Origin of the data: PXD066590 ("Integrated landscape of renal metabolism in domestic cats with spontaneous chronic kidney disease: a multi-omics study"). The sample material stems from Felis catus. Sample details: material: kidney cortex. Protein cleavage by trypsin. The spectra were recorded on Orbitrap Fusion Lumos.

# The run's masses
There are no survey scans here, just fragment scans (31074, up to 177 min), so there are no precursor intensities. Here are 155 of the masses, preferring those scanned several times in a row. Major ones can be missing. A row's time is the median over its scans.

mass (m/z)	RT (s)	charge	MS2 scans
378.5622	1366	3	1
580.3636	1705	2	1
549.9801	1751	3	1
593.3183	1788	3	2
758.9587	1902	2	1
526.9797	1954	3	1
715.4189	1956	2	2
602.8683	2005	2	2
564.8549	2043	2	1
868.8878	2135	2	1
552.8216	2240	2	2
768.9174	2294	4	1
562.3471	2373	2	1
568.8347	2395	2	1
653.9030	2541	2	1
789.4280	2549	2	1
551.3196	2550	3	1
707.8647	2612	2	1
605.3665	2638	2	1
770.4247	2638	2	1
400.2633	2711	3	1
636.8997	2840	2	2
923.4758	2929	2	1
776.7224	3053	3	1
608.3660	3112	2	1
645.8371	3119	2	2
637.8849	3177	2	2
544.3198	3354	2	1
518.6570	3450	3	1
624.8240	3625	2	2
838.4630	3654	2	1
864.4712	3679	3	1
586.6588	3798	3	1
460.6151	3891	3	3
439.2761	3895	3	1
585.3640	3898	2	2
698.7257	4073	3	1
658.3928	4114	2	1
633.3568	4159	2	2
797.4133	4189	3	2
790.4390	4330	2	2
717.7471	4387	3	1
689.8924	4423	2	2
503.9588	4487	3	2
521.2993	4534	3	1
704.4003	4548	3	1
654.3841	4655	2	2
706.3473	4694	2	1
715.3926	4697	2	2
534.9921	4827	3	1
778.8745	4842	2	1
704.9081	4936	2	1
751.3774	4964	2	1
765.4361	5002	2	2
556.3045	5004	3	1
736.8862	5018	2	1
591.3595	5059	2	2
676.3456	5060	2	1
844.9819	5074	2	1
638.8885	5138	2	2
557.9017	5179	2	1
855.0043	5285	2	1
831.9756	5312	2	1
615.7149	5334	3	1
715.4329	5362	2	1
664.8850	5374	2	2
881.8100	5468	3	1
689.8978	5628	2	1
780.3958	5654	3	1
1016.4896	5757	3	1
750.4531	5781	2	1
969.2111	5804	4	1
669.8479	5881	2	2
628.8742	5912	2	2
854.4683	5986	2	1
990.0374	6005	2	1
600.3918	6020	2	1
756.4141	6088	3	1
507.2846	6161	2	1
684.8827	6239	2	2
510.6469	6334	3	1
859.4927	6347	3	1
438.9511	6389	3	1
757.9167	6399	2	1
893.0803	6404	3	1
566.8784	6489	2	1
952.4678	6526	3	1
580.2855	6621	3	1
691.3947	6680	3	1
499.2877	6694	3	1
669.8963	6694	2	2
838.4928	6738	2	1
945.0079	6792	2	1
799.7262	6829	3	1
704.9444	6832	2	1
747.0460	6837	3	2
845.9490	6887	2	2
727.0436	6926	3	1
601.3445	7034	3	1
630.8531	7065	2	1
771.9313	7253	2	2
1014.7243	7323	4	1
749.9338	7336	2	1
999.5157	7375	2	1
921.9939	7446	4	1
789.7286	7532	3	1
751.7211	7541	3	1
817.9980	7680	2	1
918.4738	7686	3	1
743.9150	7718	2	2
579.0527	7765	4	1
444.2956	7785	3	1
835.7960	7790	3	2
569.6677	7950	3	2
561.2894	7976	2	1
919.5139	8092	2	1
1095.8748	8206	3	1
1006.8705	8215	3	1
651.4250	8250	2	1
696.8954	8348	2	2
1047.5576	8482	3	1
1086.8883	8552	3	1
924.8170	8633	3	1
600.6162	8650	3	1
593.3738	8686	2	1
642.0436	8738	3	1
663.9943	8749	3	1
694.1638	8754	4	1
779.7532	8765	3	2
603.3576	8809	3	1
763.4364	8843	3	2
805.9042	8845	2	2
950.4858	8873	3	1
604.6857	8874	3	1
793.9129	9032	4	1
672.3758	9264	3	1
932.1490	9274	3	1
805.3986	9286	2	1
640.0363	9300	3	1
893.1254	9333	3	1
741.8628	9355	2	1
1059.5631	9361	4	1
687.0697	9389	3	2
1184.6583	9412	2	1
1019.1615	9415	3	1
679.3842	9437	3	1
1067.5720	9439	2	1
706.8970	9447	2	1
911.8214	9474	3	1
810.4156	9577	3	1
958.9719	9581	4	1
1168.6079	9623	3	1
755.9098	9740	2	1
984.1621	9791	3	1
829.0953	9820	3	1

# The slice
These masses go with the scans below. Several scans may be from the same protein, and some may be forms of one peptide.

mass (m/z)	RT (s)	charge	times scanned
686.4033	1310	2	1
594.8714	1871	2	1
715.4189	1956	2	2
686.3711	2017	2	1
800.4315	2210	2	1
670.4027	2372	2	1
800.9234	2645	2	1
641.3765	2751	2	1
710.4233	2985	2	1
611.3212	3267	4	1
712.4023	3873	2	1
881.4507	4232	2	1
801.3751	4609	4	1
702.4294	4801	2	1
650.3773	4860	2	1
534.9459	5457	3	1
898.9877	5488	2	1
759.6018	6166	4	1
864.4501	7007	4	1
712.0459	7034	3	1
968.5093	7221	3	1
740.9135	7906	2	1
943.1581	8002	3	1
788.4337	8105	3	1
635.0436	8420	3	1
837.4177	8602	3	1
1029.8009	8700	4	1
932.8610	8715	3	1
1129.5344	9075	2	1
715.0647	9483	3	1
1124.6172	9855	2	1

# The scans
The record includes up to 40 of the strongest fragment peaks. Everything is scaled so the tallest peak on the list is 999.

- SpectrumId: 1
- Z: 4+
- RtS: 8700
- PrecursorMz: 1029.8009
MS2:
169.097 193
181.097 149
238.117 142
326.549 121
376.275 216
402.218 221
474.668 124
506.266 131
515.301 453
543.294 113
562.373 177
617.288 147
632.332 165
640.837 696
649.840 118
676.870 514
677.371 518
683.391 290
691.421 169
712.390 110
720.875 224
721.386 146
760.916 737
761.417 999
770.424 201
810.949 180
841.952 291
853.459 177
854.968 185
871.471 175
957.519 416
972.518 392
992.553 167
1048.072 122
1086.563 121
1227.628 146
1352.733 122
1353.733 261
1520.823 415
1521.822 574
Ions assigned: 376.275 is y1 +K[TMT6plex] | 562.373 is y3 +SV | 691.421 is y4 +E | 957.519 is y6 +HE | 543.294 is y7^2+ +Q | 1352.733 is y10 +PAV | 676.870 is y10^2+ | 712.390 is y11^2+ +A | 1520.823 is y12 +P | 760.916 is y12^2+ | 402.218 is b2 +[TMT6plex]-GD | 515.301 is b3 +I | 683.391 is b5 +PA | 770.424 is b6 +S | 871.471 is b7 +T | 972.518 is b8 +T | 1227.628 is b11 +GPT | 853.459 is b7-H2O | 169.097 is PA internal | 677.371 is y10^2+ isotope | 761.417 is y12^2+ isotope | 1521.822 is y12 isotope
Candidates:
  [TMT6plex]-GDIPASTTGPTAAAQIISAAGDTLSVPAPAVQHEESVK[TMT6plex] - very likely
Source protein: MICOS complex subunit MIC60 (IMMT, A0ABI7VZU1)

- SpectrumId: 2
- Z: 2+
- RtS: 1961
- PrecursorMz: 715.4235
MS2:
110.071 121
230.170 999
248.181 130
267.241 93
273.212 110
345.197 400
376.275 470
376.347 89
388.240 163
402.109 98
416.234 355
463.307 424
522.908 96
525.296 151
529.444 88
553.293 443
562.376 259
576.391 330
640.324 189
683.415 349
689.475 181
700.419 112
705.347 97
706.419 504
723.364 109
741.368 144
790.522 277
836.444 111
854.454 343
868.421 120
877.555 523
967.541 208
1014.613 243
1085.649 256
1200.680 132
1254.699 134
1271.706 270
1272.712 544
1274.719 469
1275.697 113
Ions assigned: 376.275 is y1 +K[TMT6plex] | 463.307 is y2 +S | 576.391 is y3 +L | 689.475 is y4 +L | 790.522 is y5 +T | 877.555 is y6 +S | 1014.613 is y7 +H | 1085.649 is y8 +A | 345.197 is b1 +[TMT6plex]-D | 416.234 is b2 +A | 553.293 is b3 +H | 640.324 is b4 +S | 741.368 is b5 +T | 854.454 is b6 +L | 967.541 is b7 +L | 723.364 is b5-H2O | 836.444 is b6-H2O | 388.240 is a2 | 525.296 is a3 | 706.419 is p-H2O^2+ | 110.071 is imm(H) | 230.170 is intact tag
Candidates:
  [TMT6plex]-DAHSTLLSK[TMT6plex] - near certain
Source protein: NIPSNAP domain-containing protein (NIPSNAP1, A0ABI7ZCK1)

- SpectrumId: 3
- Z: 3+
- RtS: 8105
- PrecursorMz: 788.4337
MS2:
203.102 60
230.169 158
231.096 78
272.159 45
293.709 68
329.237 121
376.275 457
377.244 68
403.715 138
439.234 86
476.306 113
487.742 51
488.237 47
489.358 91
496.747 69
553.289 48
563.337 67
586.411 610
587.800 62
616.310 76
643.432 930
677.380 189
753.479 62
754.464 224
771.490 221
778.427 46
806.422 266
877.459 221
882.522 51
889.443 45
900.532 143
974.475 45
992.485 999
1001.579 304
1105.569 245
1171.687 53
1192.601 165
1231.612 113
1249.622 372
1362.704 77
Ions assigned: 376.275 is y1 +K[TMT6plex] | 489.358 is y2 +L | 586.411 is y3 +P | 293.709 is y3^2+ | 643.432 is y4 +G | 771.490 is y5 +Q | 900.532 is y6 +E | 1001.579 is y7 +T | 1171.687 is y9 +GI | 329.237 is b1 +[TMT6plex]-V | 476.306 is b2 +F | 563.337 is b3 +S | 677.380 is b4 +N | 806.422 is b5 +E | 877.459 is b6 +A | 992.485 is b7 +D | 1105.569 is b8 +L | 1192.601 is b9 +S | 1249.622 is b10 +G | 1362.704 is b11 +I | 754.464 is y5-NH3 | 882.522 is y6-H2O | 974.475 is b7-H2O | 1231.612 is b10-H2O | 778.427 is a5 | 203.102 is TE-CO internal | 231.096 is TE internal | 272.159 is GIT internal | 230.169 is intact tag
Candidates:
  [TMT6plex]-VFSNEADLSGITEQGPLK[TMT6plex] - near certain
Source protein: Serpin domain-containing protein (SERPINA4, A0ABI7Y024)

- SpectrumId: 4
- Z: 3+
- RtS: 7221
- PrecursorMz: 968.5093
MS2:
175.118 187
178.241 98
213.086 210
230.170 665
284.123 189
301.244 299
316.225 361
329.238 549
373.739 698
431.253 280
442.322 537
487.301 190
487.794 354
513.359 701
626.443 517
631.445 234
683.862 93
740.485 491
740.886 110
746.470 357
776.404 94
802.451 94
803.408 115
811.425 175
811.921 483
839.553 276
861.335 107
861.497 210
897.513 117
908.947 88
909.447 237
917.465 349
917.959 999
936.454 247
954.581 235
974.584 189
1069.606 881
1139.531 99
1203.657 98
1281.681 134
Ions assigned: 175.118 is y1 +R | 631.445 is y3 +VK[TMT6plex] | 316.225 is y3^2+ | 746.470 is y4 +D | 373.739 is y4^2+ | 861.497 is y5 +N[Deamidated] | 431.253 is y5^2+ | 974.584 is y6 +I | 487.794 is y6^2+ | 1203.657 is y8 +ND | 683.862 is y9^2+ +Y | 740.886 is y10^2+ +N | 776.404 is y11^2+ +A | 811.921 is y12^2+ +A | 917.959 is y14^2+ +PD | 1139.531 is y18^2+ | 329.238 is b1 +[TMT6plex]-V | 442.322 is b2 +I | 513.359 is b3 +A | 626.443 is b4 +I | 740.485 is b5 +N | 839.553 is b6 +V | 954.581 is b7 +D | 1069.606 is b8 +D | 1281.681 is b10 +PD | 803.408 is y12-NH3^2+ | 908.947 is y14-H2O^2+ | 909.447 is y14-NH3^2+ | 301.244 is a1 | 213.086 is DP internal | 284.123 is PDA internal | 230.170 is intact tag
Candidates:
  [TMT6plex]-VIAINVDDPDAANYNDIN[Deamidated]DVK[TMT6plex]R - near certain
Source protein: inorganic diphosphatase (PPA1, A0ABI7YW96)

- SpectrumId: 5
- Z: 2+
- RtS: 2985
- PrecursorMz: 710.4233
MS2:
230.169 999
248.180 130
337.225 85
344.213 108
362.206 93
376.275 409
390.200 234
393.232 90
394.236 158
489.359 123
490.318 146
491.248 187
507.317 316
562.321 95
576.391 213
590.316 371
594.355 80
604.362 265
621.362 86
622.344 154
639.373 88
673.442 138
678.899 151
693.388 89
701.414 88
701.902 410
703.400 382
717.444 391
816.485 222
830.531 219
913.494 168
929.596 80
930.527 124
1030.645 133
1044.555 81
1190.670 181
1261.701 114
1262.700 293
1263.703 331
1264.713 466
Ions assigned: 376.275 is y1 +K[TMT6plex] | 490.318 is y2 +N | 604.362 is y3 +N | 717.444 is y4 +L | 830.531 is y5 +I | 929.596 is y6 +V | 1030.645 is y7 +T | 390.200 is b1 +[TMT6plex]-C[Carbamidomethyl] | 491.248 is b2 +T | 590.316 is b3 +V | 703.400 is b4 +I | 816.485 is b5 +L | 930.527 is b6 +N | 507.317 is y7-NH3^2+ | 913.494 is b6-NH3 | 362.206 is a1 | 562.321 is a3 | 701.414 is p-H2O^2+ | 230.169 is intact tag
Candidates:
  [TMT6plex]-C[Carbamidomethyl]TVILNNK[TMT6plex] - near certain
Source protein: Platelet endothelial cell adhesion molecule (PECAM1, A0ABI7ZV61)

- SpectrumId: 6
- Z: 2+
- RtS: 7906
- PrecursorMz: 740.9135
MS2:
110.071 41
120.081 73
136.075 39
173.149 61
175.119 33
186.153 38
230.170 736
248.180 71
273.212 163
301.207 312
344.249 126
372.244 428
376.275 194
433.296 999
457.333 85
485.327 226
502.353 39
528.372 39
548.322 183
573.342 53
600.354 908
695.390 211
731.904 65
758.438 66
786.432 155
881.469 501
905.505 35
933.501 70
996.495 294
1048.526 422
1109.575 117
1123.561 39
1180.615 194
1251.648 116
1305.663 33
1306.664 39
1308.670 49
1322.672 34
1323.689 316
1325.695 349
Ions assigned: 376.275 is y1 +K[TMT6plex] | 433.296 is y2 +G | 548.322 is y3 +D | 695.390 is y4 +F | 881.469 is y5 +W | 996.495 is y6 +D | 1109.575 is y7 +I | 1180.615 is y8 +A | 301.207 is b1 +[TMT6plex]-A | 372.244 is b2 +A | 485.327 is b3 +I | 600.354 is b4 +D | 786.432 is b5 +W | 933.501 is b6 +F | 1048.526 is b7 +D | 273.212 is a1 | 344.249 is a2 | 457.333 is a3 | 758.438 is a5 | 905.505 is a6 | 731.904 is p-H2O^2+ | 120.081 is imm(F) | 230.170 is intact tag
Candidates:
  [TMT6plex]-AAIDWFDGK[TMT6plex] - near certain
Source protein: FUS RNA binding protein (FUS, A0ABI7YYH2)

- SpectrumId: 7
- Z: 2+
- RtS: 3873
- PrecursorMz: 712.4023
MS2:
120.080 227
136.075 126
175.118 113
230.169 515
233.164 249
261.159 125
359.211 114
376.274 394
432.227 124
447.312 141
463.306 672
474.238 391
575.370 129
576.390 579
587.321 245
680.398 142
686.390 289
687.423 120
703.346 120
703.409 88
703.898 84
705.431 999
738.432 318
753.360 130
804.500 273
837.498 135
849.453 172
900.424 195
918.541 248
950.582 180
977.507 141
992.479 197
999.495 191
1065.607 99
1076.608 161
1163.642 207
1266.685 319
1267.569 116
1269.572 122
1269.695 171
Ions assigned: 376.274 is y1 +K[TMT6plex] | 463.306 is y2 +S | 576.390 is y3 +I | 705.431 is y4 +E | 804.500 is y5 +V | 918.541 is y6 +N | 1076.608 is y8 +GT | 1163.642 is y9 +S | 261.159 is b2 +IF | 687.423 is y4-H2O | 233.164 is a2 | 120.080 is imm(F) | 230.169 is intact tag
Candidates:
  IFSGTNVEISK[TMT6plex] - near certain
Source protein: Platelet endothelial cell adhesion molecule (PECAM1, A0ABI7ZV61)

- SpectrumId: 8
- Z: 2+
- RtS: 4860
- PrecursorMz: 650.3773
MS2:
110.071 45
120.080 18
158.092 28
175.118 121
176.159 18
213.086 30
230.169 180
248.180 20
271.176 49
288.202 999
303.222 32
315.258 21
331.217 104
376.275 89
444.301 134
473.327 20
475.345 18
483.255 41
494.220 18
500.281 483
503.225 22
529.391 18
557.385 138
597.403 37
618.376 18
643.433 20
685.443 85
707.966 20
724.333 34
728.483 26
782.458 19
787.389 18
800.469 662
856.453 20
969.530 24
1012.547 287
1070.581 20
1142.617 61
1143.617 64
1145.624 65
Ions assigned: 175.118 is y1 +R | 288.202 is y2 +L | 500.281 is y4 +PD | 856.453 is y7 +LQD | 969.530 is y8 +L | 331.217 is b1 +[TMT6plex]-T | 444.301 is b2 +L | 557.385 is b3 +L | 685.443 is b4 +Q | 800.469 is b5 +D | 1012.547 is b7 +PD | 158.092 is y1-NH3 | 271.176 is y2-NH3 | 483.255 is y4-NH3 | 782.458 is b5-H2O | 303.222 is a1 | 529.391 is a3 | 213.086 is DP internal | 230.169 is intact tag
Candidates:
  [TMT6plex]-TLLQDPDLR - near certain
Source protein: Sorting nexin-2 (SNX2, A0ABI7YB64)

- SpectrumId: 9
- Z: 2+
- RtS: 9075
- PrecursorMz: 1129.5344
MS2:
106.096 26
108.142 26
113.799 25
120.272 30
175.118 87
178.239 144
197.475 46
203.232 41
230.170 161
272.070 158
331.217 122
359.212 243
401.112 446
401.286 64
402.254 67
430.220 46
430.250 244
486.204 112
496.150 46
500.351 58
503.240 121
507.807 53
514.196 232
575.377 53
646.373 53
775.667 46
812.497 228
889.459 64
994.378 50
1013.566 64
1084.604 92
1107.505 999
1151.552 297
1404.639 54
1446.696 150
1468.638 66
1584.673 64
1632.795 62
Ions assigned: 175.118 is y1 +R | 503.240 is y4 +PAC[Carbamidomethyl] | 1107.505 is y9 | 1584.673 is y13 | 359.212 is b1 +[TMT6plex]-E | 430.250 is b2 +A | 889.459 is b6 | 1151.552 is b8 +FD | 331.217 is a1 | 402.254 is a2 | 230.170 is intact tag
Candidates:
  [TMT6plex]-EAPFTNFDPSC[Carbamidomethyl]LFPAC[Carbamidomethyl]R - very likely
Source protein: Carbonic anhydrase (CA3, A0ABI7XYG0)

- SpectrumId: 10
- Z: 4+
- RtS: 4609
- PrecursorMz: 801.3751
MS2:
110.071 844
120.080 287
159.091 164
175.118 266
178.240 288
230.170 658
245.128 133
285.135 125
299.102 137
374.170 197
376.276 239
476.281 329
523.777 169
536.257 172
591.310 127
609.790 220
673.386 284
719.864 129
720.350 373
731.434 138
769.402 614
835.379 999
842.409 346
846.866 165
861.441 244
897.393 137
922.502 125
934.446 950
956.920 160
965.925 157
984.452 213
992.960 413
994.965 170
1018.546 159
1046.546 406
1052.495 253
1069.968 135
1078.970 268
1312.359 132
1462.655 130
Ions assigned: 175.118 is y1 +R | 476.281 is y4 +TTV | 591.310 is y5 +D | 720.350 is y6 +E | 835.379 is y7 +D | 934.446 is y8 +V | 536.257 is y9^2+ +H | 609.790 is y10^2+ +F | 1462.655 is y12 +ED | 846.866 is y14^2+ +TE | 897.393 is y15^2+ +T | 965.925 is y16^2+ +H | 1078.970 is y18^2+ +PE | 673.386 is b3 +WEK[TMT6plex] | 1046.546 is b6 +PFE | 523.777 is b6^2+ | 992.960 is b14^2+ | 956.920 is y16-H2O^2+ | 1069.968 is y18-H2O^2+ | 984.452 is b14-NH3^2+ | 245.128 is PF internal | 285.135 is FH internal | 374.170 is PFE internal | 110.071 is imm(H) | 120.080 is imm(F) | 159.091 is imm(W) | 230.170 is intact tag
Candidates:
  WEK[TMT6plex]PFEPEHTTEEDFHVDEDTTVR - near certain
Source protein: Serpin domain-containing protein (SERPINA4, A0ABI7Y024)

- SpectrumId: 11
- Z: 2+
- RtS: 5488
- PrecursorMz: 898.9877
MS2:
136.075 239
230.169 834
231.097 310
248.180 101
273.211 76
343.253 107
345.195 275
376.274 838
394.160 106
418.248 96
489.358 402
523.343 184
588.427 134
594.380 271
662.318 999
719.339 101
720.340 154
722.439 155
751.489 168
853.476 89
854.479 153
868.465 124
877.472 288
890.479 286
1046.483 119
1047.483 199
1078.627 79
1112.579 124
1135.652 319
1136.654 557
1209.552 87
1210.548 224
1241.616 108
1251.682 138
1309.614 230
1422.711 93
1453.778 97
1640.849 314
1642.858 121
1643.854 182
Ions assigned: 376.274 is y1 +K[TMT6plex] | 489.358 is y2 +L | 588.427 is y3 +V | 751.489 is y4 +Y | 1078.627 is y7 +PTE | 1135.652 is y8 +G | 345.195 is b1 +[TMT6plex]-D | 662.318 is b4 +TTD | 719.339 is b5 +G | 1046.483 is b8 +PTE | 1209.552 is b9 +Y | 418.248 is a2 | 890.479 is p-NH3^2+ | 231.097 is TE internal | 394.160 is TEY internal | 136.075 is imm(Y) | 230.169 is intact tag
Candidates:
  [TMT6plex]-DTTDGPTEYVLK[TMT6plex] - near certain
Source protein: Hydroxylysine kinase (HYKK, A0ABI7XHB0)

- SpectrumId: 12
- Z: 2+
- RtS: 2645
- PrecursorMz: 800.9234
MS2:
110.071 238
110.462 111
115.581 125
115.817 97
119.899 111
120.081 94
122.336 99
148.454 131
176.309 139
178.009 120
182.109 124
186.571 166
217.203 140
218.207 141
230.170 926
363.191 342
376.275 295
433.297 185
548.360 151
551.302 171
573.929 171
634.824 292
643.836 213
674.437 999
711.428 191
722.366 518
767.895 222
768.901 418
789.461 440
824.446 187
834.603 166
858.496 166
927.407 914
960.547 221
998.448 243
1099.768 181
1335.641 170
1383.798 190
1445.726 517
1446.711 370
Ions assigned: 376.275 is y1 +K[TMT6plex] | 433.297 is y2 +G | 674.437 is y5 +AGI | 789.461 is y6 +N[Deamidated] | 551.302 is b3 +[TMT6plex]-GTY | 927.407 is b6 +TC[Carbamidomethyl]N[Deamidated] | 998.448 is b7 +A | 230.170 is intact tag
Candidates:
  [TMT6plex]-GTYTC[Carbamidomethyl]N[Deamidated]AGIGK[TMT6plex] - near certain
Source protein: Platelet endothelial cell adhesion molecule (PECAM1, A0ABI7ZV61)

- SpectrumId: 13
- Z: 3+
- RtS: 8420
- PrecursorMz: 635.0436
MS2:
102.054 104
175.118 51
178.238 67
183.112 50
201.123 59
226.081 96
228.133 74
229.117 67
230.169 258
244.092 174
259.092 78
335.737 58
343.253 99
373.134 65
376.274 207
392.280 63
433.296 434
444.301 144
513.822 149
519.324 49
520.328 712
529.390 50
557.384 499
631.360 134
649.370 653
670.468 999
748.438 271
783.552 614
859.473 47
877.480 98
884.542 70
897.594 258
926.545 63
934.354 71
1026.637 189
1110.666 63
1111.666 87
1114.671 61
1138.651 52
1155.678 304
Ions assigned: 376.274 is y1 +K[TMT6plex] | 433.296 is y2 +G | 520.328 is y3 +S | 649.370 is y4 +E | 748.438 is y5 +V | 877.480 is y6 +E | 343.253 is b1 +[TMT6plex]-L | 444.301 is b2 +T | 557.384 is b3 +I | 670.468 is b4 +L | 783.552 is b5 +L | 897.594 is b6 +N | 1026.637 is b7 +E | 1155.678 is b8 +E | 631.360 is y4-H2O | 859.473 is y6-H2O | 1138.651 is b8-NH3 | 529.390 is a3 | 201.123 is EV-CO internal | 226.081 is NE-H2O internal | 228.133 is LN internal | 229.117 is EV internal | 244.092 is NE internal | 259.092 is EE internal | 373.134 is NEE internal | 102.054 is imm(E) | 230.169 is intact tag
Candidates:
  [TMT6plex]-LTILLNEEVESGK[TMT6plex] - near certain
Source protein: Platelet endothelial cell adhesion molecule (PECAM1, A0ABI7ZV61)

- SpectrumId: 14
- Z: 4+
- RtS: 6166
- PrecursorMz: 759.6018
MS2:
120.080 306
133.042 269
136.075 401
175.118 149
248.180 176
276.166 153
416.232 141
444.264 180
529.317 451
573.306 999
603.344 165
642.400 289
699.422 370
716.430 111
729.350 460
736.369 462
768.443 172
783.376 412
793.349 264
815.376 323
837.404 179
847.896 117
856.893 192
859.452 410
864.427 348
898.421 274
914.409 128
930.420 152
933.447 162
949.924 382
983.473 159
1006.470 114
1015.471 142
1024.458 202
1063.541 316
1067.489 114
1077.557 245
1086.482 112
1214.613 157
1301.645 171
Ions assigned: 175.118 is y1 +R | 603.344 is y5 | 716.430 is y6 +I | 1077.557 is y9 +TEM | 1214.613 is y10 +H | 1301.645 is y11 +S | 856.893 is y14^2+ +NC[Carbamidomethyl]H | 914.409 is y15^2+ +D | 949.924 is y16^2+ +A | 1006.470 is y17^2+ +I | 1086.482 is y18^2+ +C[Carbamidomethyl] | 444.264 is b2 +[TMT6plex]-DV | 573.306 is b3 +E | 736.369 is b4 +Y | 864.427 is b5 +Q | 1024.458 is b6 +C[Carbamidomethyl] | 847.896 is y14-H2O^2+ | 133.042 is imm(C(cam)) | 136.075 is imm(Y)
Candidates:
  [TMT6plex]-DVEYQC[Carbamidomethyl]IADNC[Carbamidomethyl]HSHTEMISEVLR - near certain
Source protein: Platelet endothelial cell adhesion molecule (PECAM1, A0ABI7ZV61)

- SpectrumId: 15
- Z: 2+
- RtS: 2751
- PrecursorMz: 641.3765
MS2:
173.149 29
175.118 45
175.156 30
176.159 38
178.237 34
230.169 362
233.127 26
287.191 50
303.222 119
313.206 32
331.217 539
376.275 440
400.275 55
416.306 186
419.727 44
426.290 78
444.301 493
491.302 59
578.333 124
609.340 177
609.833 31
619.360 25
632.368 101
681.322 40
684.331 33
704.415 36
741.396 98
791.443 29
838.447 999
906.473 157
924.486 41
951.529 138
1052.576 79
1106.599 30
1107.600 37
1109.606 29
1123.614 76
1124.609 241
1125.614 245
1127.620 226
Ions assigned: 376.275 is y1 +K[TMT6plex] | 491.302 is y2 +D | 578.333 is y3 +S | 741.396 is y4 +Y | 838.447 is y5 +P | 419.727 is y5^2+ | 951.529 is y6 +I | 331.217 is b1 +[TMT6plex]-T | 444.301 is b2 +I | 704.415 is b4 +PY | 791.443 is b5 +S | 906.473 is b6 +D | 426.290 is b2-H2O | 303.222 is a1 | 416.306 is a2 | 632.368 is p-H2O^2+ | 230.169 is intact tag
Candidates:
  [TMT6plex]-TIPYSDK[TMT6plex] - near certain
Source protein: MICOS complex subunit MIC60 (IMMT, A0ABI7VZU1)

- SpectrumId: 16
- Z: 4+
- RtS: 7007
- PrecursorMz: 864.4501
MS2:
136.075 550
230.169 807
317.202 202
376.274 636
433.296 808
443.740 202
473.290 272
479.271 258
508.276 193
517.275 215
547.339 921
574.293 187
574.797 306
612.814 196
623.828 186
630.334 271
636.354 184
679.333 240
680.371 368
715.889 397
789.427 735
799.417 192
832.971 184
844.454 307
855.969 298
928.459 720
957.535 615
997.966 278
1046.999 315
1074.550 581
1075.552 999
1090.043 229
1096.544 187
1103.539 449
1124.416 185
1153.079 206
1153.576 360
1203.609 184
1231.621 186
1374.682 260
Ions assigned: 376.274 is y1 +K[TMT6plex] | 433.296 is y2 +G | 547.339 is y3 +N | 317.202 is b1 +[TMT6plex]-S | 473.290 is b3 +GV | 636.354 is b4 +Y | 799.417 is b5 +Y | 928.459 is b6 +E | 1096.544 is b8 +PA | 1046.999 is b17^2+ | 1103.539 is b18^2+ +L | 1153.079 is b19^2+ +V | 136.075 is imm(Y) | 230.169 is intact tag | 1153.576 is b19^2+ isotope
Candidates:
  [TMT6plex]-SGVYYEPAC[Carbamidomethyl]TQTVNHGVLVVGYGNLNGK[TMT6plex] - very likely
Source protein: Cathepsin S (CTSS, A0ABI7ZW52)

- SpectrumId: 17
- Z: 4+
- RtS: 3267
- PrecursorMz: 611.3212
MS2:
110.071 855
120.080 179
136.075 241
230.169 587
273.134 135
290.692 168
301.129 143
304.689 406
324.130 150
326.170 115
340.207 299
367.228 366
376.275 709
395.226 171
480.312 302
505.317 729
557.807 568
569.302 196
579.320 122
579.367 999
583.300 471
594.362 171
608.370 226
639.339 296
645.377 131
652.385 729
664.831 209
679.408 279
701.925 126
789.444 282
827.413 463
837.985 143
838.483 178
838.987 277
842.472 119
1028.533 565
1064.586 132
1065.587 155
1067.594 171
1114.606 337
Ions assigned: 376.275 is y1 +K[TMT6plex] | 505.317 is y2 +E | 652.385 is y3 +F | 789.444 is y4 +H | 395.226 is y4^2+ | 1114.606 is y7 +PLD | 557.807 is y7^2+ | 639.339 is y8^2+ +Y | 367.228 is b1 +[TMT6plex]-H | 480.312 is b2 +L | 608.370 is b3 +Q | 304.689 is b3^2+ | 679.408 is b4 +A | 340.207 is b4^2+ | 842.472 is b5 +Y | 1028.533 is b7 +GE | 583.300 is b8^2+ +H | 664.831 is b9^2+ +Y | 827.413 is b12^2+ +PLD | 273.134 is HY-CO internal | 301.129 is HY internal | 324.130 is GEH internal | 326.170 is PLD internal | 110.071 is imm(H) | 120.080 is imm(F) | 136.075 is imm(Y) | 230.169 is intact tag
Candidates:
  [TMT6plex]-HLQAYGEHYPLDHFEK[TMT6plex] - near certain
Source protein: 2-oxoisovalerate dehydrogenase subunit alpha (TMEM91, A0ABI7XAC1)

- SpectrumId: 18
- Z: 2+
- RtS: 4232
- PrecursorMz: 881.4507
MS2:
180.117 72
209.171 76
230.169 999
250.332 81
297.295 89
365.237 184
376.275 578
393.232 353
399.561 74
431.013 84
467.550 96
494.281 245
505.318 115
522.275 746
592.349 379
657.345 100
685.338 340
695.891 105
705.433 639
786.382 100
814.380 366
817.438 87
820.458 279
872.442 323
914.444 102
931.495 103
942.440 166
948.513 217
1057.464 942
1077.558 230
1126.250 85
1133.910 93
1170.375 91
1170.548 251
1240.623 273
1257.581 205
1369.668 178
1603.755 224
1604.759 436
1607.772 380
Ions assigned: 376.275 is y1 +K[TMT6plex] | 505.318 is y2 +E | 592.349 is y3 +S | 705.433 is y4 +L | 820.458 is y5 +D | 948.513 is y6 +Q | 1077.558 is y7 +E | 1240.623 is y8 +Y | 1369.668 is y9 +E | 393.232 is b1 +[TMT6plex]-Y | 522.275 is b2 +E | 685.338 is b3 +Y | 814.380 is b4 +E | 942.440 is b5 +Q | 1057.464 is b6 +D | 1170.548 is b7 +L | 1257.581 is b8 +S | 931.495 is y6-NH3 | 365.237 is a1 | 494.281 is a2 | 657.345 is a3 | 786.382 is a4 | 914.444 is a5 | 872.442 is p-H2O^2+ | 230.169 is intact tag
Candidates:
  [TMT6plex]-YEYEQDLSEK[TMT6plex] - near certain
Source protein: MICOS complex subunit MIC60 (IMMT, A0ABI7VZU1)

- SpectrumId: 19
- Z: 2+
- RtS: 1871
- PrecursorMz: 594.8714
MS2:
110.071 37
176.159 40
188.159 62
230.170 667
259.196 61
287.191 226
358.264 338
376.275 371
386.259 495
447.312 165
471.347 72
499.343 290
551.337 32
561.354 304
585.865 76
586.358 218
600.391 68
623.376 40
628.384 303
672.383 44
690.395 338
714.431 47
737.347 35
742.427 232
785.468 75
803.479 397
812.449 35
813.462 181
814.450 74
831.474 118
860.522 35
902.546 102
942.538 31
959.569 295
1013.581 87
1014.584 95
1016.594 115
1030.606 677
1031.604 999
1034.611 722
Ions assigned: 376.275 is y1 +K[TMT6plex] | 447.312 is y2 +A | 561.354 is y3 +N | 690.395 is y4 +E | 803.479 is y5 +I | 902.546 is y6 +V | 287.191 is b1 +[TMT6plex]-G | 386.259 is b2 +V | 499.343 is b3 +I | 628.384 is b4 +E | 742.427 is b5 +N | 813.462 is b6 +A | 672.383 is y4-H2O | 785.468 is y5-H2O | 259.196 is a1 | 358.264 is a2 | 471.347 is a3 | 600.391 is a4 | 714.431 is a5 | 585.865 is p-H2O^2+ | 586.358 is p-NH3^2+ | 230.170 is intact tag
Candidates:
  [TMT6plex]-GVIENAK[TMT6plex] - near certain
Source protein: MICOS complex subunit MIC60 (IMMT, A0ABI7VZU1)

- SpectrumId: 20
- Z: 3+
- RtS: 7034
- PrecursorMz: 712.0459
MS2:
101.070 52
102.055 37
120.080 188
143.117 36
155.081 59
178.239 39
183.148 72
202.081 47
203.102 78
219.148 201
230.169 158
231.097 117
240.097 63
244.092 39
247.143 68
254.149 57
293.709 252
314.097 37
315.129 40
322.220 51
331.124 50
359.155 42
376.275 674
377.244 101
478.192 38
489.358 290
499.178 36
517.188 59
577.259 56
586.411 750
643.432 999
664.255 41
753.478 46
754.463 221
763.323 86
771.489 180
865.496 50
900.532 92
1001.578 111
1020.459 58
Compared with scan 3, this peptide measures about 229.16 Da lighter. Shared peaks include that scan's y1, y2, y3, y3^2+, y4, y5, y6 and y7. Shifted by that mass: scan 3's b2 to 247.143, b5 to 577.259, b7 to 763.323, b10 to 1020.459.
Ions assigned: 376.275 is y1 +K[TMT6plex] | 489.358 is y2 +L | 586.411 is y3 +P | 293.709 is y3^2+ | 643.432 is y4 +G | 322.220 is y4^2+ | 771.489 is y5 +Q | 900.532 is y6 +E | 1001.578 is y7 +T | 247.143 is b2 +VF | 577.259 is b5 +SNE | 763.323 is b7 +AD | 1020.459 is b10 +LSG | 754.463 is y5-NH3 | 219.148 is a2 | 155.081 is GP internal | 202.081 is SN internal | 203.102 is TE-CO internal | 231.097 is TE internal | 244.092 is NE internal | 315.129 is NEA internal | 331.124 is SNE internal | 359.155 is TEQ internal | 478.192 is FSNE internal | 101.070 is imm(Q) | 102.055 is imm(E) | 120.080 is imm(F) | 230.169 is intact tag
Candidates:
  VFSNEADLSGITEQGPLK[TMT6plex] - near certain
Source protein: Serpin domain-containing protein (SERPINA4, A0ABI7Y024)

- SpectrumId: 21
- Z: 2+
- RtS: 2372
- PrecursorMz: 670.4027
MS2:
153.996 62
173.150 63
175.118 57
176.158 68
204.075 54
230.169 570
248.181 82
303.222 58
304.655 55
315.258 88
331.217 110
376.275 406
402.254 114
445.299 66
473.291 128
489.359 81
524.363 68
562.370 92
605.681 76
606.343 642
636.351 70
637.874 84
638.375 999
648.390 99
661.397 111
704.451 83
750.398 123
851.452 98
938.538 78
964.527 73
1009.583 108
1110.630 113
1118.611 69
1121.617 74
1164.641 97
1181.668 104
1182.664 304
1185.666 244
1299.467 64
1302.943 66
Ions assigned: 376.275 is y1 +K[TMT6plex] | 489.359 is y2 +L | 704.451 is y4 +NT | 1009.583 is y7 +AAY | 331.217 is b1 +[TMT6plex]-T | 402.254 is b2 +A | 473.291 is b3 +A | 636.351 is b4 +Y | 750.398 is b5 +N | 851.452 is b6 +T | 964.527 is b7 +L | 303.222 is a1 | 445.299 is a3 | 661.397 is p-H2O^2+ | 230.169 is intact tag
Candidates:
  [TMT6plex]-TAAYNTLK[TMT6plex] - near certain
Source protein: V-type proton ATPase subunit C (ATP6V1C2, A0ABI7X4D4)

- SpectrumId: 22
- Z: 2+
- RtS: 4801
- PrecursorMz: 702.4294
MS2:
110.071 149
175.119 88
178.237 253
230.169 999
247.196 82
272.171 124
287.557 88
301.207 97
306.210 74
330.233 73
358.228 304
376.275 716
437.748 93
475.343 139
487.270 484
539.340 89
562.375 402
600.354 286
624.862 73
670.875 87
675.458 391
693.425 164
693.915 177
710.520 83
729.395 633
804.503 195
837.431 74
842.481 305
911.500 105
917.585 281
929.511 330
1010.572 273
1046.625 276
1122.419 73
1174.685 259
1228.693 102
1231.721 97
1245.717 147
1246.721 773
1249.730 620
Ions assigned: 376.275 is y1 +K[TMT6plex] | 475.343 is y2 +V | 562.375 is y3 +S | 675.458 is y4 +L | 804.503 is y5 +E | 917.585 is y6 +L | 1046.625 is y7 +E | 358.228 is b1 +[TMT6plex]-Q | 487.270 is b2 +E | 600.354 is b3 +L | 729.395 is b4 +E | 842.481 is b5 +L | 929.511 is b6 +S | 911.500 is b6-H2O | 1010.572 is b7-H2O | 330.233 is a1 | 693.425 is p-H2O^2+ | 693.915 is p-NH3^2+ | 230.169 is intact tag
Candidates:
  [TMT6plex]-QELELSVK[TMT6plex] - near certain
Source protein: UTP--glucose-1-phosphate uridylyltransferase (UGP2, A0ABI7VS35)

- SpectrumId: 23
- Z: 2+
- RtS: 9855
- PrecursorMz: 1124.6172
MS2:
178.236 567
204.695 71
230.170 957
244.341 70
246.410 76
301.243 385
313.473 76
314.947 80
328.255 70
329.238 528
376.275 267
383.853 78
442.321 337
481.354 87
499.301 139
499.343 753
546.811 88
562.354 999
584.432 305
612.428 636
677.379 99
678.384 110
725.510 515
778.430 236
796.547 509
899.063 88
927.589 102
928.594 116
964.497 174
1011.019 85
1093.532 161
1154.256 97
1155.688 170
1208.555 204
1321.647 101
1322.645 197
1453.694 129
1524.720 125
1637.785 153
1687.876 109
Ions assigned: 376.275 is y1 +K[TMT6plex] | 562.354 is y2 +W | 677.379 is y3 +D | 778.430 is y4 +T | 964.497 is y6 +GE | 1093.532 is y7 +E | 1208.555 is y8 +D | 1321.647 is y9 +I | 329.238 is b1 +[TMT6plex]-V | 442.321 is b2 +L | 499.343 is b3 +G | 612.428 is b4 +I | 725.510 is b5 +L | 796.547 is b6 +A | 927.589 is b7 +M | 1155.688 is b9 +ID | 301.243 is a1 | 584.432 is a4 | 230.170 is intact tag | 928.594 is b7 isotope
Candidates:
  [TMT6plex]-VLGILAMIDEGETDWK[TMT6plex] - near certain
Source protein: inorganic diphosphatase (PPA1, A0ABI7YW96)

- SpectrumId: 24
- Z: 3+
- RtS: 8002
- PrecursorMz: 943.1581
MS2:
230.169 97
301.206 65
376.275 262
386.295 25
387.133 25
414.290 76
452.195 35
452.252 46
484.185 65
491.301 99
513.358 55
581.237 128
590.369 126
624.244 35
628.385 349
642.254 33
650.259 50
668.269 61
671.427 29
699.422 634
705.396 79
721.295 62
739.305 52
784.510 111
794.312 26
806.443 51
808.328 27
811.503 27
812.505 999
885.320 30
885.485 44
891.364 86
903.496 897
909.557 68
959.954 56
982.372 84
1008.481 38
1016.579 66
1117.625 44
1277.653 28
Ions assigned: 376.275 is y1 +K[TMT6plex] | 491.301 is y2 +D | 590.369 is y3 +V | 705.396 is y4 +D | 806.443 is y5 +T | 903.496 is y6 +P | 452.252 is y6^2+ | 1016.579 is y7 +I | 1117.625 is y8 +T | 1277.653 is y9 +C[Carbamidomethyl] | 959.954 is y15^2+ | 1008.481 is y16^2+ +P | 301.206 is b1 +[TMT6plex]-A | 414.290 is b2 +I | 513.358 is b3 +V | 628.385 is b4 +D | 699.422 is b5 +A | 812.505 is b6 +L | 909.557 is b7 +P | 885.485 is y6-H2O | 386.295 is a2 | 671.427 is a5 | 784.510 is a6 | 387.133 is PC[Carbamidomethyl]E internal | 452.195 is PPPC[Carbamidomethyl] internal | 484.185 is PPC[Carbamidomethyl]E internal | 581.237 is PPPC[Carbamidomethyl]E internal | 642.254 is PPC[Carbamidomethyl]ESA internal | 668.269 is PPPC[Carbamidomethyl]ES internal | 230.169 is intact tag
Candidates:
  [TMT6plex]-AIVDALPPPC[Carbamidomethyl]ESAC[Carbamidomethyl]TIPTDVDK[TMT6plex] - near certain
Source protein: inorganic diphosphatase (PPA1, A0ABI7YW96)

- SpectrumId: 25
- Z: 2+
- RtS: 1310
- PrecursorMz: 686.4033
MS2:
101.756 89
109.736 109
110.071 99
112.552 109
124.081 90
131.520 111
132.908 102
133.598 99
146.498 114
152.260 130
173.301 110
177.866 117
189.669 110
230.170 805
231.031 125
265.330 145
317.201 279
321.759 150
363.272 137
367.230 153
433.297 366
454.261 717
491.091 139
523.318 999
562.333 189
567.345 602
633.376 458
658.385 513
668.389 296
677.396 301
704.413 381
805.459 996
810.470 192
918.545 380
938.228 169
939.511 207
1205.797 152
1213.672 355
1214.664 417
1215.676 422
Ions assigned: 433.297 is y2 +GK[TMT6plex] | 562.333 is y3 +E | 633.376 is y4 +A | 704.413 is y5 +A | 805.459 is y6 +T | 918.545 is y7 +I | 317.201 is b1 +[TMT6plex]-S | 454.261 is b2 +H | 567.345 is b3 +I | 668.389 is b4 +T | 810.470 is b6 +AA | 939.511 is b7 +E | 677.396 is p-H2O^2+ | 110.071 is imm(H) | 230.170 is intact tag
Candidates:
  [TMT6plex]-SHITAAEGK[TMT6plex] - near certain
Source protein: MICOS complex subunit MIC60 (IMMT, A0ABI7VZU1)

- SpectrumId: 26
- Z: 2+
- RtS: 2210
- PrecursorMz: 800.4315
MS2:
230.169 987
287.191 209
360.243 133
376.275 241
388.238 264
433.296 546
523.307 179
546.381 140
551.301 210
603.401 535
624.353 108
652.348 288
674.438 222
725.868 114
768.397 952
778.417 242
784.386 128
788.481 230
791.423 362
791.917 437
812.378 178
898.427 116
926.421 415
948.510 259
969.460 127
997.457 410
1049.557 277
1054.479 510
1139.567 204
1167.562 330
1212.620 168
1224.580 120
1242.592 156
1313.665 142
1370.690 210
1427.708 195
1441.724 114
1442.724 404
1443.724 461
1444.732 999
Against scan 12, the neutral mass is about 0.98 Da lighter. The peaks in common include scan 12's b3, y1, y2 and y5. Shifted by that mass: that scan's b6 to 926.421, b7 to 997.457, y6 to 788.481.
Ions assigned: 376.275 is y1 +K[TMT6plex] | 433.296 is y2 +G | 546.381 is y3 +I | 603.401 is y4 +G | 674.438 is y5 +A | 788.481 is y6 +N | 948.510 is y7 +C[Carbamidomethyl] | 1049.557 is y8 +T | 1212.620 is y9 +Y | 1313.665 is y10 +T | 287.191 is b1 +[TMT6plex]-G | 388.238 is b2 +T | 551.301 is b3 +Y | 652.348 is b4 +T | 812.378 is b5 +C[Carbamidomethyl] | 926.421 is b6 +N | 997.457 is b7 +A | 1054.479 is b8 +G | 1167.562 is b9 +I | 1224.580 is b10 +G | 360.243 is a2 | 523.307 is a3 | 624.353 is a4 | 784.386 is a5 | 898.427 is a6 | 969.460 is a7 | 1139.567 is a9 | 791.423 is p-H2O^2+ | 791.917 is p-NH3^2+ | 230.169 is intact tag
Candidates:
  [TMT6plex]-GTYTC[Carbamidomethyl]NAGIGK[TMT6plex] - near certain
Source protein: Platelet endothelial cell adhesion molecule (PECAM1, A0ABI7ZV61)

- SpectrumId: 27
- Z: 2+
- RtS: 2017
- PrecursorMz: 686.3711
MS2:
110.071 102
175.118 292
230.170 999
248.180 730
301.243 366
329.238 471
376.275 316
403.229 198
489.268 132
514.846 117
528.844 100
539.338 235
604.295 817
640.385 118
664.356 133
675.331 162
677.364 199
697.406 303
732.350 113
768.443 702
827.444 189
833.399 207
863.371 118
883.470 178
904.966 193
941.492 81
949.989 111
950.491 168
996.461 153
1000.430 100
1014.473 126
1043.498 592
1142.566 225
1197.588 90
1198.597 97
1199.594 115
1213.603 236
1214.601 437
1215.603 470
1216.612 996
Ions assigned: 376.275 is y1 +K[TMT6plex] | 539.338 is y2 +Y | 640.385 is y3 +T | 697.406 is y4 +G | 768.443 is y5 +A | 883.470 is y6 +D | 1043.498 is y7 +C[Carbamidomethyl] | 329.238 is b1 +[TMT6plex]-V | 489.268 is b2 +C[Carbamidomethyl] | 604.295 is b3 +D | 675.331 is b4 +A | 732.350 is b5 +G | 833.399 is b6 +T | 996.461 is b7 +Y | 301.243 is a1 | 677.364 is p-H2O^2+ | 230.170 is intact tag
Candidates:
  [TMT6plex]-VC[Carbamidomethyl]DAGTYK[TMT6plex] - near certain
Source protein: Platelet endothelial cell adhesion molecule (PECAM1, A0ABI7ZV61)

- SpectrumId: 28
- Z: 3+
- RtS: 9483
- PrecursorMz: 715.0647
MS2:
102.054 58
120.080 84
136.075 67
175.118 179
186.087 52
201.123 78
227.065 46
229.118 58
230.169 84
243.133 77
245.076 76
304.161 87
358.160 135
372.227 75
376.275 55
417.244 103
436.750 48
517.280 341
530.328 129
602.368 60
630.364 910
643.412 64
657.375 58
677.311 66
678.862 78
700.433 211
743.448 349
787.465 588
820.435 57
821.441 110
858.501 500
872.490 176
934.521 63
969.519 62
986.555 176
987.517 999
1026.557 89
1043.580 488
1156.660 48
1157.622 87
Ions assigned: 175.118 is y1 +R | 304.161 is y2 +E | 417.244 is y3 +L | 530.328 is y4 +L | 643.412 is y5 +L | 700.433 is y6 +G | 787.465 is y7 +S | 858.501 is y8 +A | 986.555 is y9 +Q | 1043.580 is y10 +G | 1156.660 is y11 +L | 517.280 is b3 +[TMT6plex]-DTA | 630.364 is b4 +L | 743.448 is b5 +L | 872.490 is b6 +E | 987.517 is b7 +D | 1157.622 is b9 +LG | 1026.557 is y10-NH3 | 602.368 is a4 | 186.087 is GQ internal | 201.123 is DL-CO internal | 227.065 is ED-H2O internal | 229.118 is DL internal | 243.133 is LE internal | 245.076 is ED internal | 358.160 is LED internal | 102.054 is imm(E) | 230.169 is intact tag
Candidates:
  [TMT6plex]-DTALLEDLGQASGLLLER - near certain
Source protein: Methyltransferase-like 26 (METTL26, A0ABI7WLE2)

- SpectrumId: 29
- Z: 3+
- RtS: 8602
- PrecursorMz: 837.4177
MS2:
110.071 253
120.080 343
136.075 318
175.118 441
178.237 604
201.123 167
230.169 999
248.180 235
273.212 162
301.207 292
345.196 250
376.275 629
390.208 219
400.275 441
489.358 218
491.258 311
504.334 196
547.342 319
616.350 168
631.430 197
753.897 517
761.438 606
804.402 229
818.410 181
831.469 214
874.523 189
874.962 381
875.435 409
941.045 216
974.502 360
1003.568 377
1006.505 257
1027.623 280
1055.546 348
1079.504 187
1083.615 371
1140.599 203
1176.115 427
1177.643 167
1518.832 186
Ions assigned: 175.118 is y1 +R | 390.208 is y4 +AGS | 804.402 is y7 +WID | 974.502 is y9 +GL | 400.275 is b2 +[TMT6plex]-VA | 616.350 is b4 +SE | 818.410 is b6 +DS | 875.435 is b7 +G | 1055.546 is y10-H2O | 230.169 is intact tag
Candidates:
  [TMT6plex]-VASEDSGLSTC[Carbamidomethyl]TVGLWIDAGSR - very likely
Source protein: Mitochondrial-processing peptidase subunit beta (PMPCB, A0ABI7XW46)

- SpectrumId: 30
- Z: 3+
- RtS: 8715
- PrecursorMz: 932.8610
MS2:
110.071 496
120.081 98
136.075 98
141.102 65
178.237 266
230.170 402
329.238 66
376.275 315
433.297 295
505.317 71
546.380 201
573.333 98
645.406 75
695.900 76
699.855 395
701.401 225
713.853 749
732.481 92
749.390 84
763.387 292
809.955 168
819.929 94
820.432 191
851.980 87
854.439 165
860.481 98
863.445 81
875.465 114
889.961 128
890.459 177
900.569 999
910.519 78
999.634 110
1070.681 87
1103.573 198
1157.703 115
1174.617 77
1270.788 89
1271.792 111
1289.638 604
Ions assigned: 376.275 is y1 +K[TMT6plex] | 433.297 is y2 +G | 546.380 is y3 +L | 732.481 is y5 +SV | 900.569 is y7 +PA | 999.634 is y8 +V | 1070.681 is y9 +A | 1157.703 is y10 +S | 1270.788 is y11 +I | 329.238 is b1 +[TMT6plex]-V | 701.401 is b5 | 875.465 is b7 +SS | 1103.573 is b9 +LD | 1174.617 is b10 +A | 1289.638 is b11 +D | 713.853 is b12^2+ +H | 763.387 is b13^2+ +V | 819.929 is b14^2+ +I | 863.445 is b15^2+ +S | 854.439 is b15-H2O^2+ | 889.961 is b16-H2O^2+ | 110.071 is imm(H) | 230.170 is intact tag | 820.432 is b14^2+ isotope | 890.459 is b16-H2O^2+ isotope | 1271.792 is y11 isotope
Candidates:
  [TMT6plex]-VSLGDSSLDADHVISAVPASVLGK[TMT6plex] picked at isotope +1 - near certain
Source protein: Protoporphyrinogen oxidase (PPOX, A0ABI7Y4G5)

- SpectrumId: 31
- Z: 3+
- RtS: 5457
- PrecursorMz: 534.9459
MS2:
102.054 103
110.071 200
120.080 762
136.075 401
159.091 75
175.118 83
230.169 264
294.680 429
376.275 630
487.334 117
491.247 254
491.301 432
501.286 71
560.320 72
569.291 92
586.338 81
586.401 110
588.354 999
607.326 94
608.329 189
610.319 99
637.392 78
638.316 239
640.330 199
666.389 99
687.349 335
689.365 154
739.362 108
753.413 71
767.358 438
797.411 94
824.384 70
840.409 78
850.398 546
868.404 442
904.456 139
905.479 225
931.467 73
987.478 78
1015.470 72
Ions assigned: 376.275 is y1 +K[TMT6plex] | 491.301 is y2 +D | 588.354 is y3 +P | 294.680 is y3^2+ | 491.247 is b2 +[TMT6plex]-TC[Carbamidomethyl] | 638.316 is b3 +F | 767.358 is b4 +E | 868.404 is b5 +T | 1015.470 is b6 +F | 850.398 is b5-H2O | 610.319 is a3 | 739.362 is a4 | 840.409 is a5 | 987.478 is a6 | 102.054 is imm(E) | 120.080 is imm(F) | 230.169 is intact tag
Candidates:
  [TMT6plex]-TC[Carbamidomethyl]FETFPDK[TMT6plex] - near certain
Source protein: Alpha-1,4 glucan phosphorylase (PYGL, A0ABI7VWS2)

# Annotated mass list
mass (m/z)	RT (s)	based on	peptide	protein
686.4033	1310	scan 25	[TMT6plex]-SHITAAEGK[TMT6plex]	IMMT
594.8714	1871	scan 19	[TMT6plex]-GVIENAK[TMT6plex]	IMMT
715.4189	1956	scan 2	[TMT6plex]-DAHSTLLSK[TMT6plex]	NIPSNAP1
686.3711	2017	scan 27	[TMT6plex]-VC[Carbamidomethyl]DAGTYK[TMT6plex]	PECAM1
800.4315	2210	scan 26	[TMT6plex]-GTYTC[Carbamidomethyl]NAGIGK[TMT6plex]	PECAM1
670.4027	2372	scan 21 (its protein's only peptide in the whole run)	[TMT6plex]-TAAYNTLK[TMT6plex]	ATP6V1C2 (rests on one peptide)
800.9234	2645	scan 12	[TMT6plex]-GTYTC[Carbamidomethyl]N[Deamidated]AGIGK[TMT6plex]	PECAM1
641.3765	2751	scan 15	[TMT6plex]-TIPYSDK[TMT6plex]	IMMT
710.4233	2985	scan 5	[TMT6plex]-C[Carbamidomethyl]TVILNNK[TMT6plex]	PECAM1
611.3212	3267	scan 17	[TMT6plex]-HLQAYGEHYPLDHFEK[TMT6plex]	TMEM91
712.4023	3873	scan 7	IFSGTNVEISK[TMT6plex]	PECAM1
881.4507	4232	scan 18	[TMT6plex]-YEYEQDLSEK[TMT6plex]	IMMT
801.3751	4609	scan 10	WEK[TMT6plex]PFEPEHTTEEDFHVDEDTTVR	SERPINA4
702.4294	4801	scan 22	[TMT6plex]-QELELSVK[TMT6plex]	UGP2
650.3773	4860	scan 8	[TMT6plex]-TLLQDPDLR	SNX2
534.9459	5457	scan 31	[TMT6plex]-TC[Carbamidomethyl]FETFPDK[TMT6plex]	PYGL
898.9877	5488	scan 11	[TMT6plex]-DTTDGPTEYVLK[TMT6plex]	HYKK
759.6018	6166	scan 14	[TMT6plex]-DVEYQC[Carbamidomethyl]IADNC[Carbamidomethyl]HSHTEMISEVLR	PECAM1
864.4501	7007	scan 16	[TMT6plex]-SGVYYEPAC[Carbamidomethyl]TQTVNHGVLVVGYGNLNGK[TMT6plex]	CTSS
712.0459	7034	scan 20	VFSNEADLSGITEQGPLK[TMT6plex]	SERPINA4
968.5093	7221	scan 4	[TMT6plex]-VIAINVDDPDAANYNDIN[Deamidated]DVK[TMT6plex]R	PPA1
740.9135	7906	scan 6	[TMT6plex]-AAIDWFDGK[TMT6plex]	FUS
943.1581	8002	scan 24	[TMT6plex]-AIVDALPPPC[Carbamidomethyl]ESAC[Carbamidomethyl]TIPTDVDK[TMT6plex]	PPA1
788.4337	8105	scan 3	[TMT6plex]-VFSNEADLSGITEQGPLK[TMT6plex]	SERPINA4
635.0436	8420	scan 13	[TMT6plex]-LTILLNEEVESGK[TMT6plex]	PECAM1
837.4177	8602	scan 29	[TMT6plex]-VASEDSGLSTC[Carbamidomethyl]TVGLWIDAGSR	PMPCB
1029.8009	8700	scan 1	[TMT6plex]-GDIPASTTGPTAAAQIISAAGDTLSVPAPAVQHEESVK[TMT6plex]	IMMT
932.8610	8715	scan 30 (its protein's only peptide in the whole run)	[TMT6plex]-VSLGDSSLDADHVISAVPASVLGK[TMT6plex] picked at isotope +1	PPOX (rests on one peptide)
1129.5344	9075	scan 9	[TMT6plex]-EAPFTNFDPSC[Carbamidomethyl]LFPAC[Carbamidomethyl]R	CA3
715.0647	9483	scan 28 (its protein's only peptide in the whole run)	[TMT6plex]-DTALLEDLGQASGLLLER	METTL26 (rests on one peptide)
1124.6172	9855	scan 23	[TMT6plex]-VLGILAMIDEGETDWK[TMT6plex]	PPA1

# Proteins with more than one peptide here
- Scans 1, 15, 18, 19 and 25: 5 peptides of MICOS complex subunit MIC60 (IMMT, A0ABI7VZU1). These scans cover residues 78-84, 133-170, 306-312, 321-329 and 506-515 of its 757 residues.
- Scans 3, 10 and 20: 2 peptides of Serpin domain-containing protein (SERPINA4, A0ABI7Y024). These scans cover residues 285-308 and 402-419 of its 500 residues.
- Scans 4, 23 and 24: 3 peptides of inorganic diphosphatase (PPA1, A0ABI7YW96). These scans cover residues 140-177 and 261-282 of its 289 residues.
- Scans 5, 7, 12, 13, 14, 26 and 27: 6 peptides of Platelet endothelial cell adhesion molecule (PECAM1, A0ABI7ZV61). These scans cover residues 101-116, 210-220, 382-392, 471-493 and 505-517 of its 764 residues.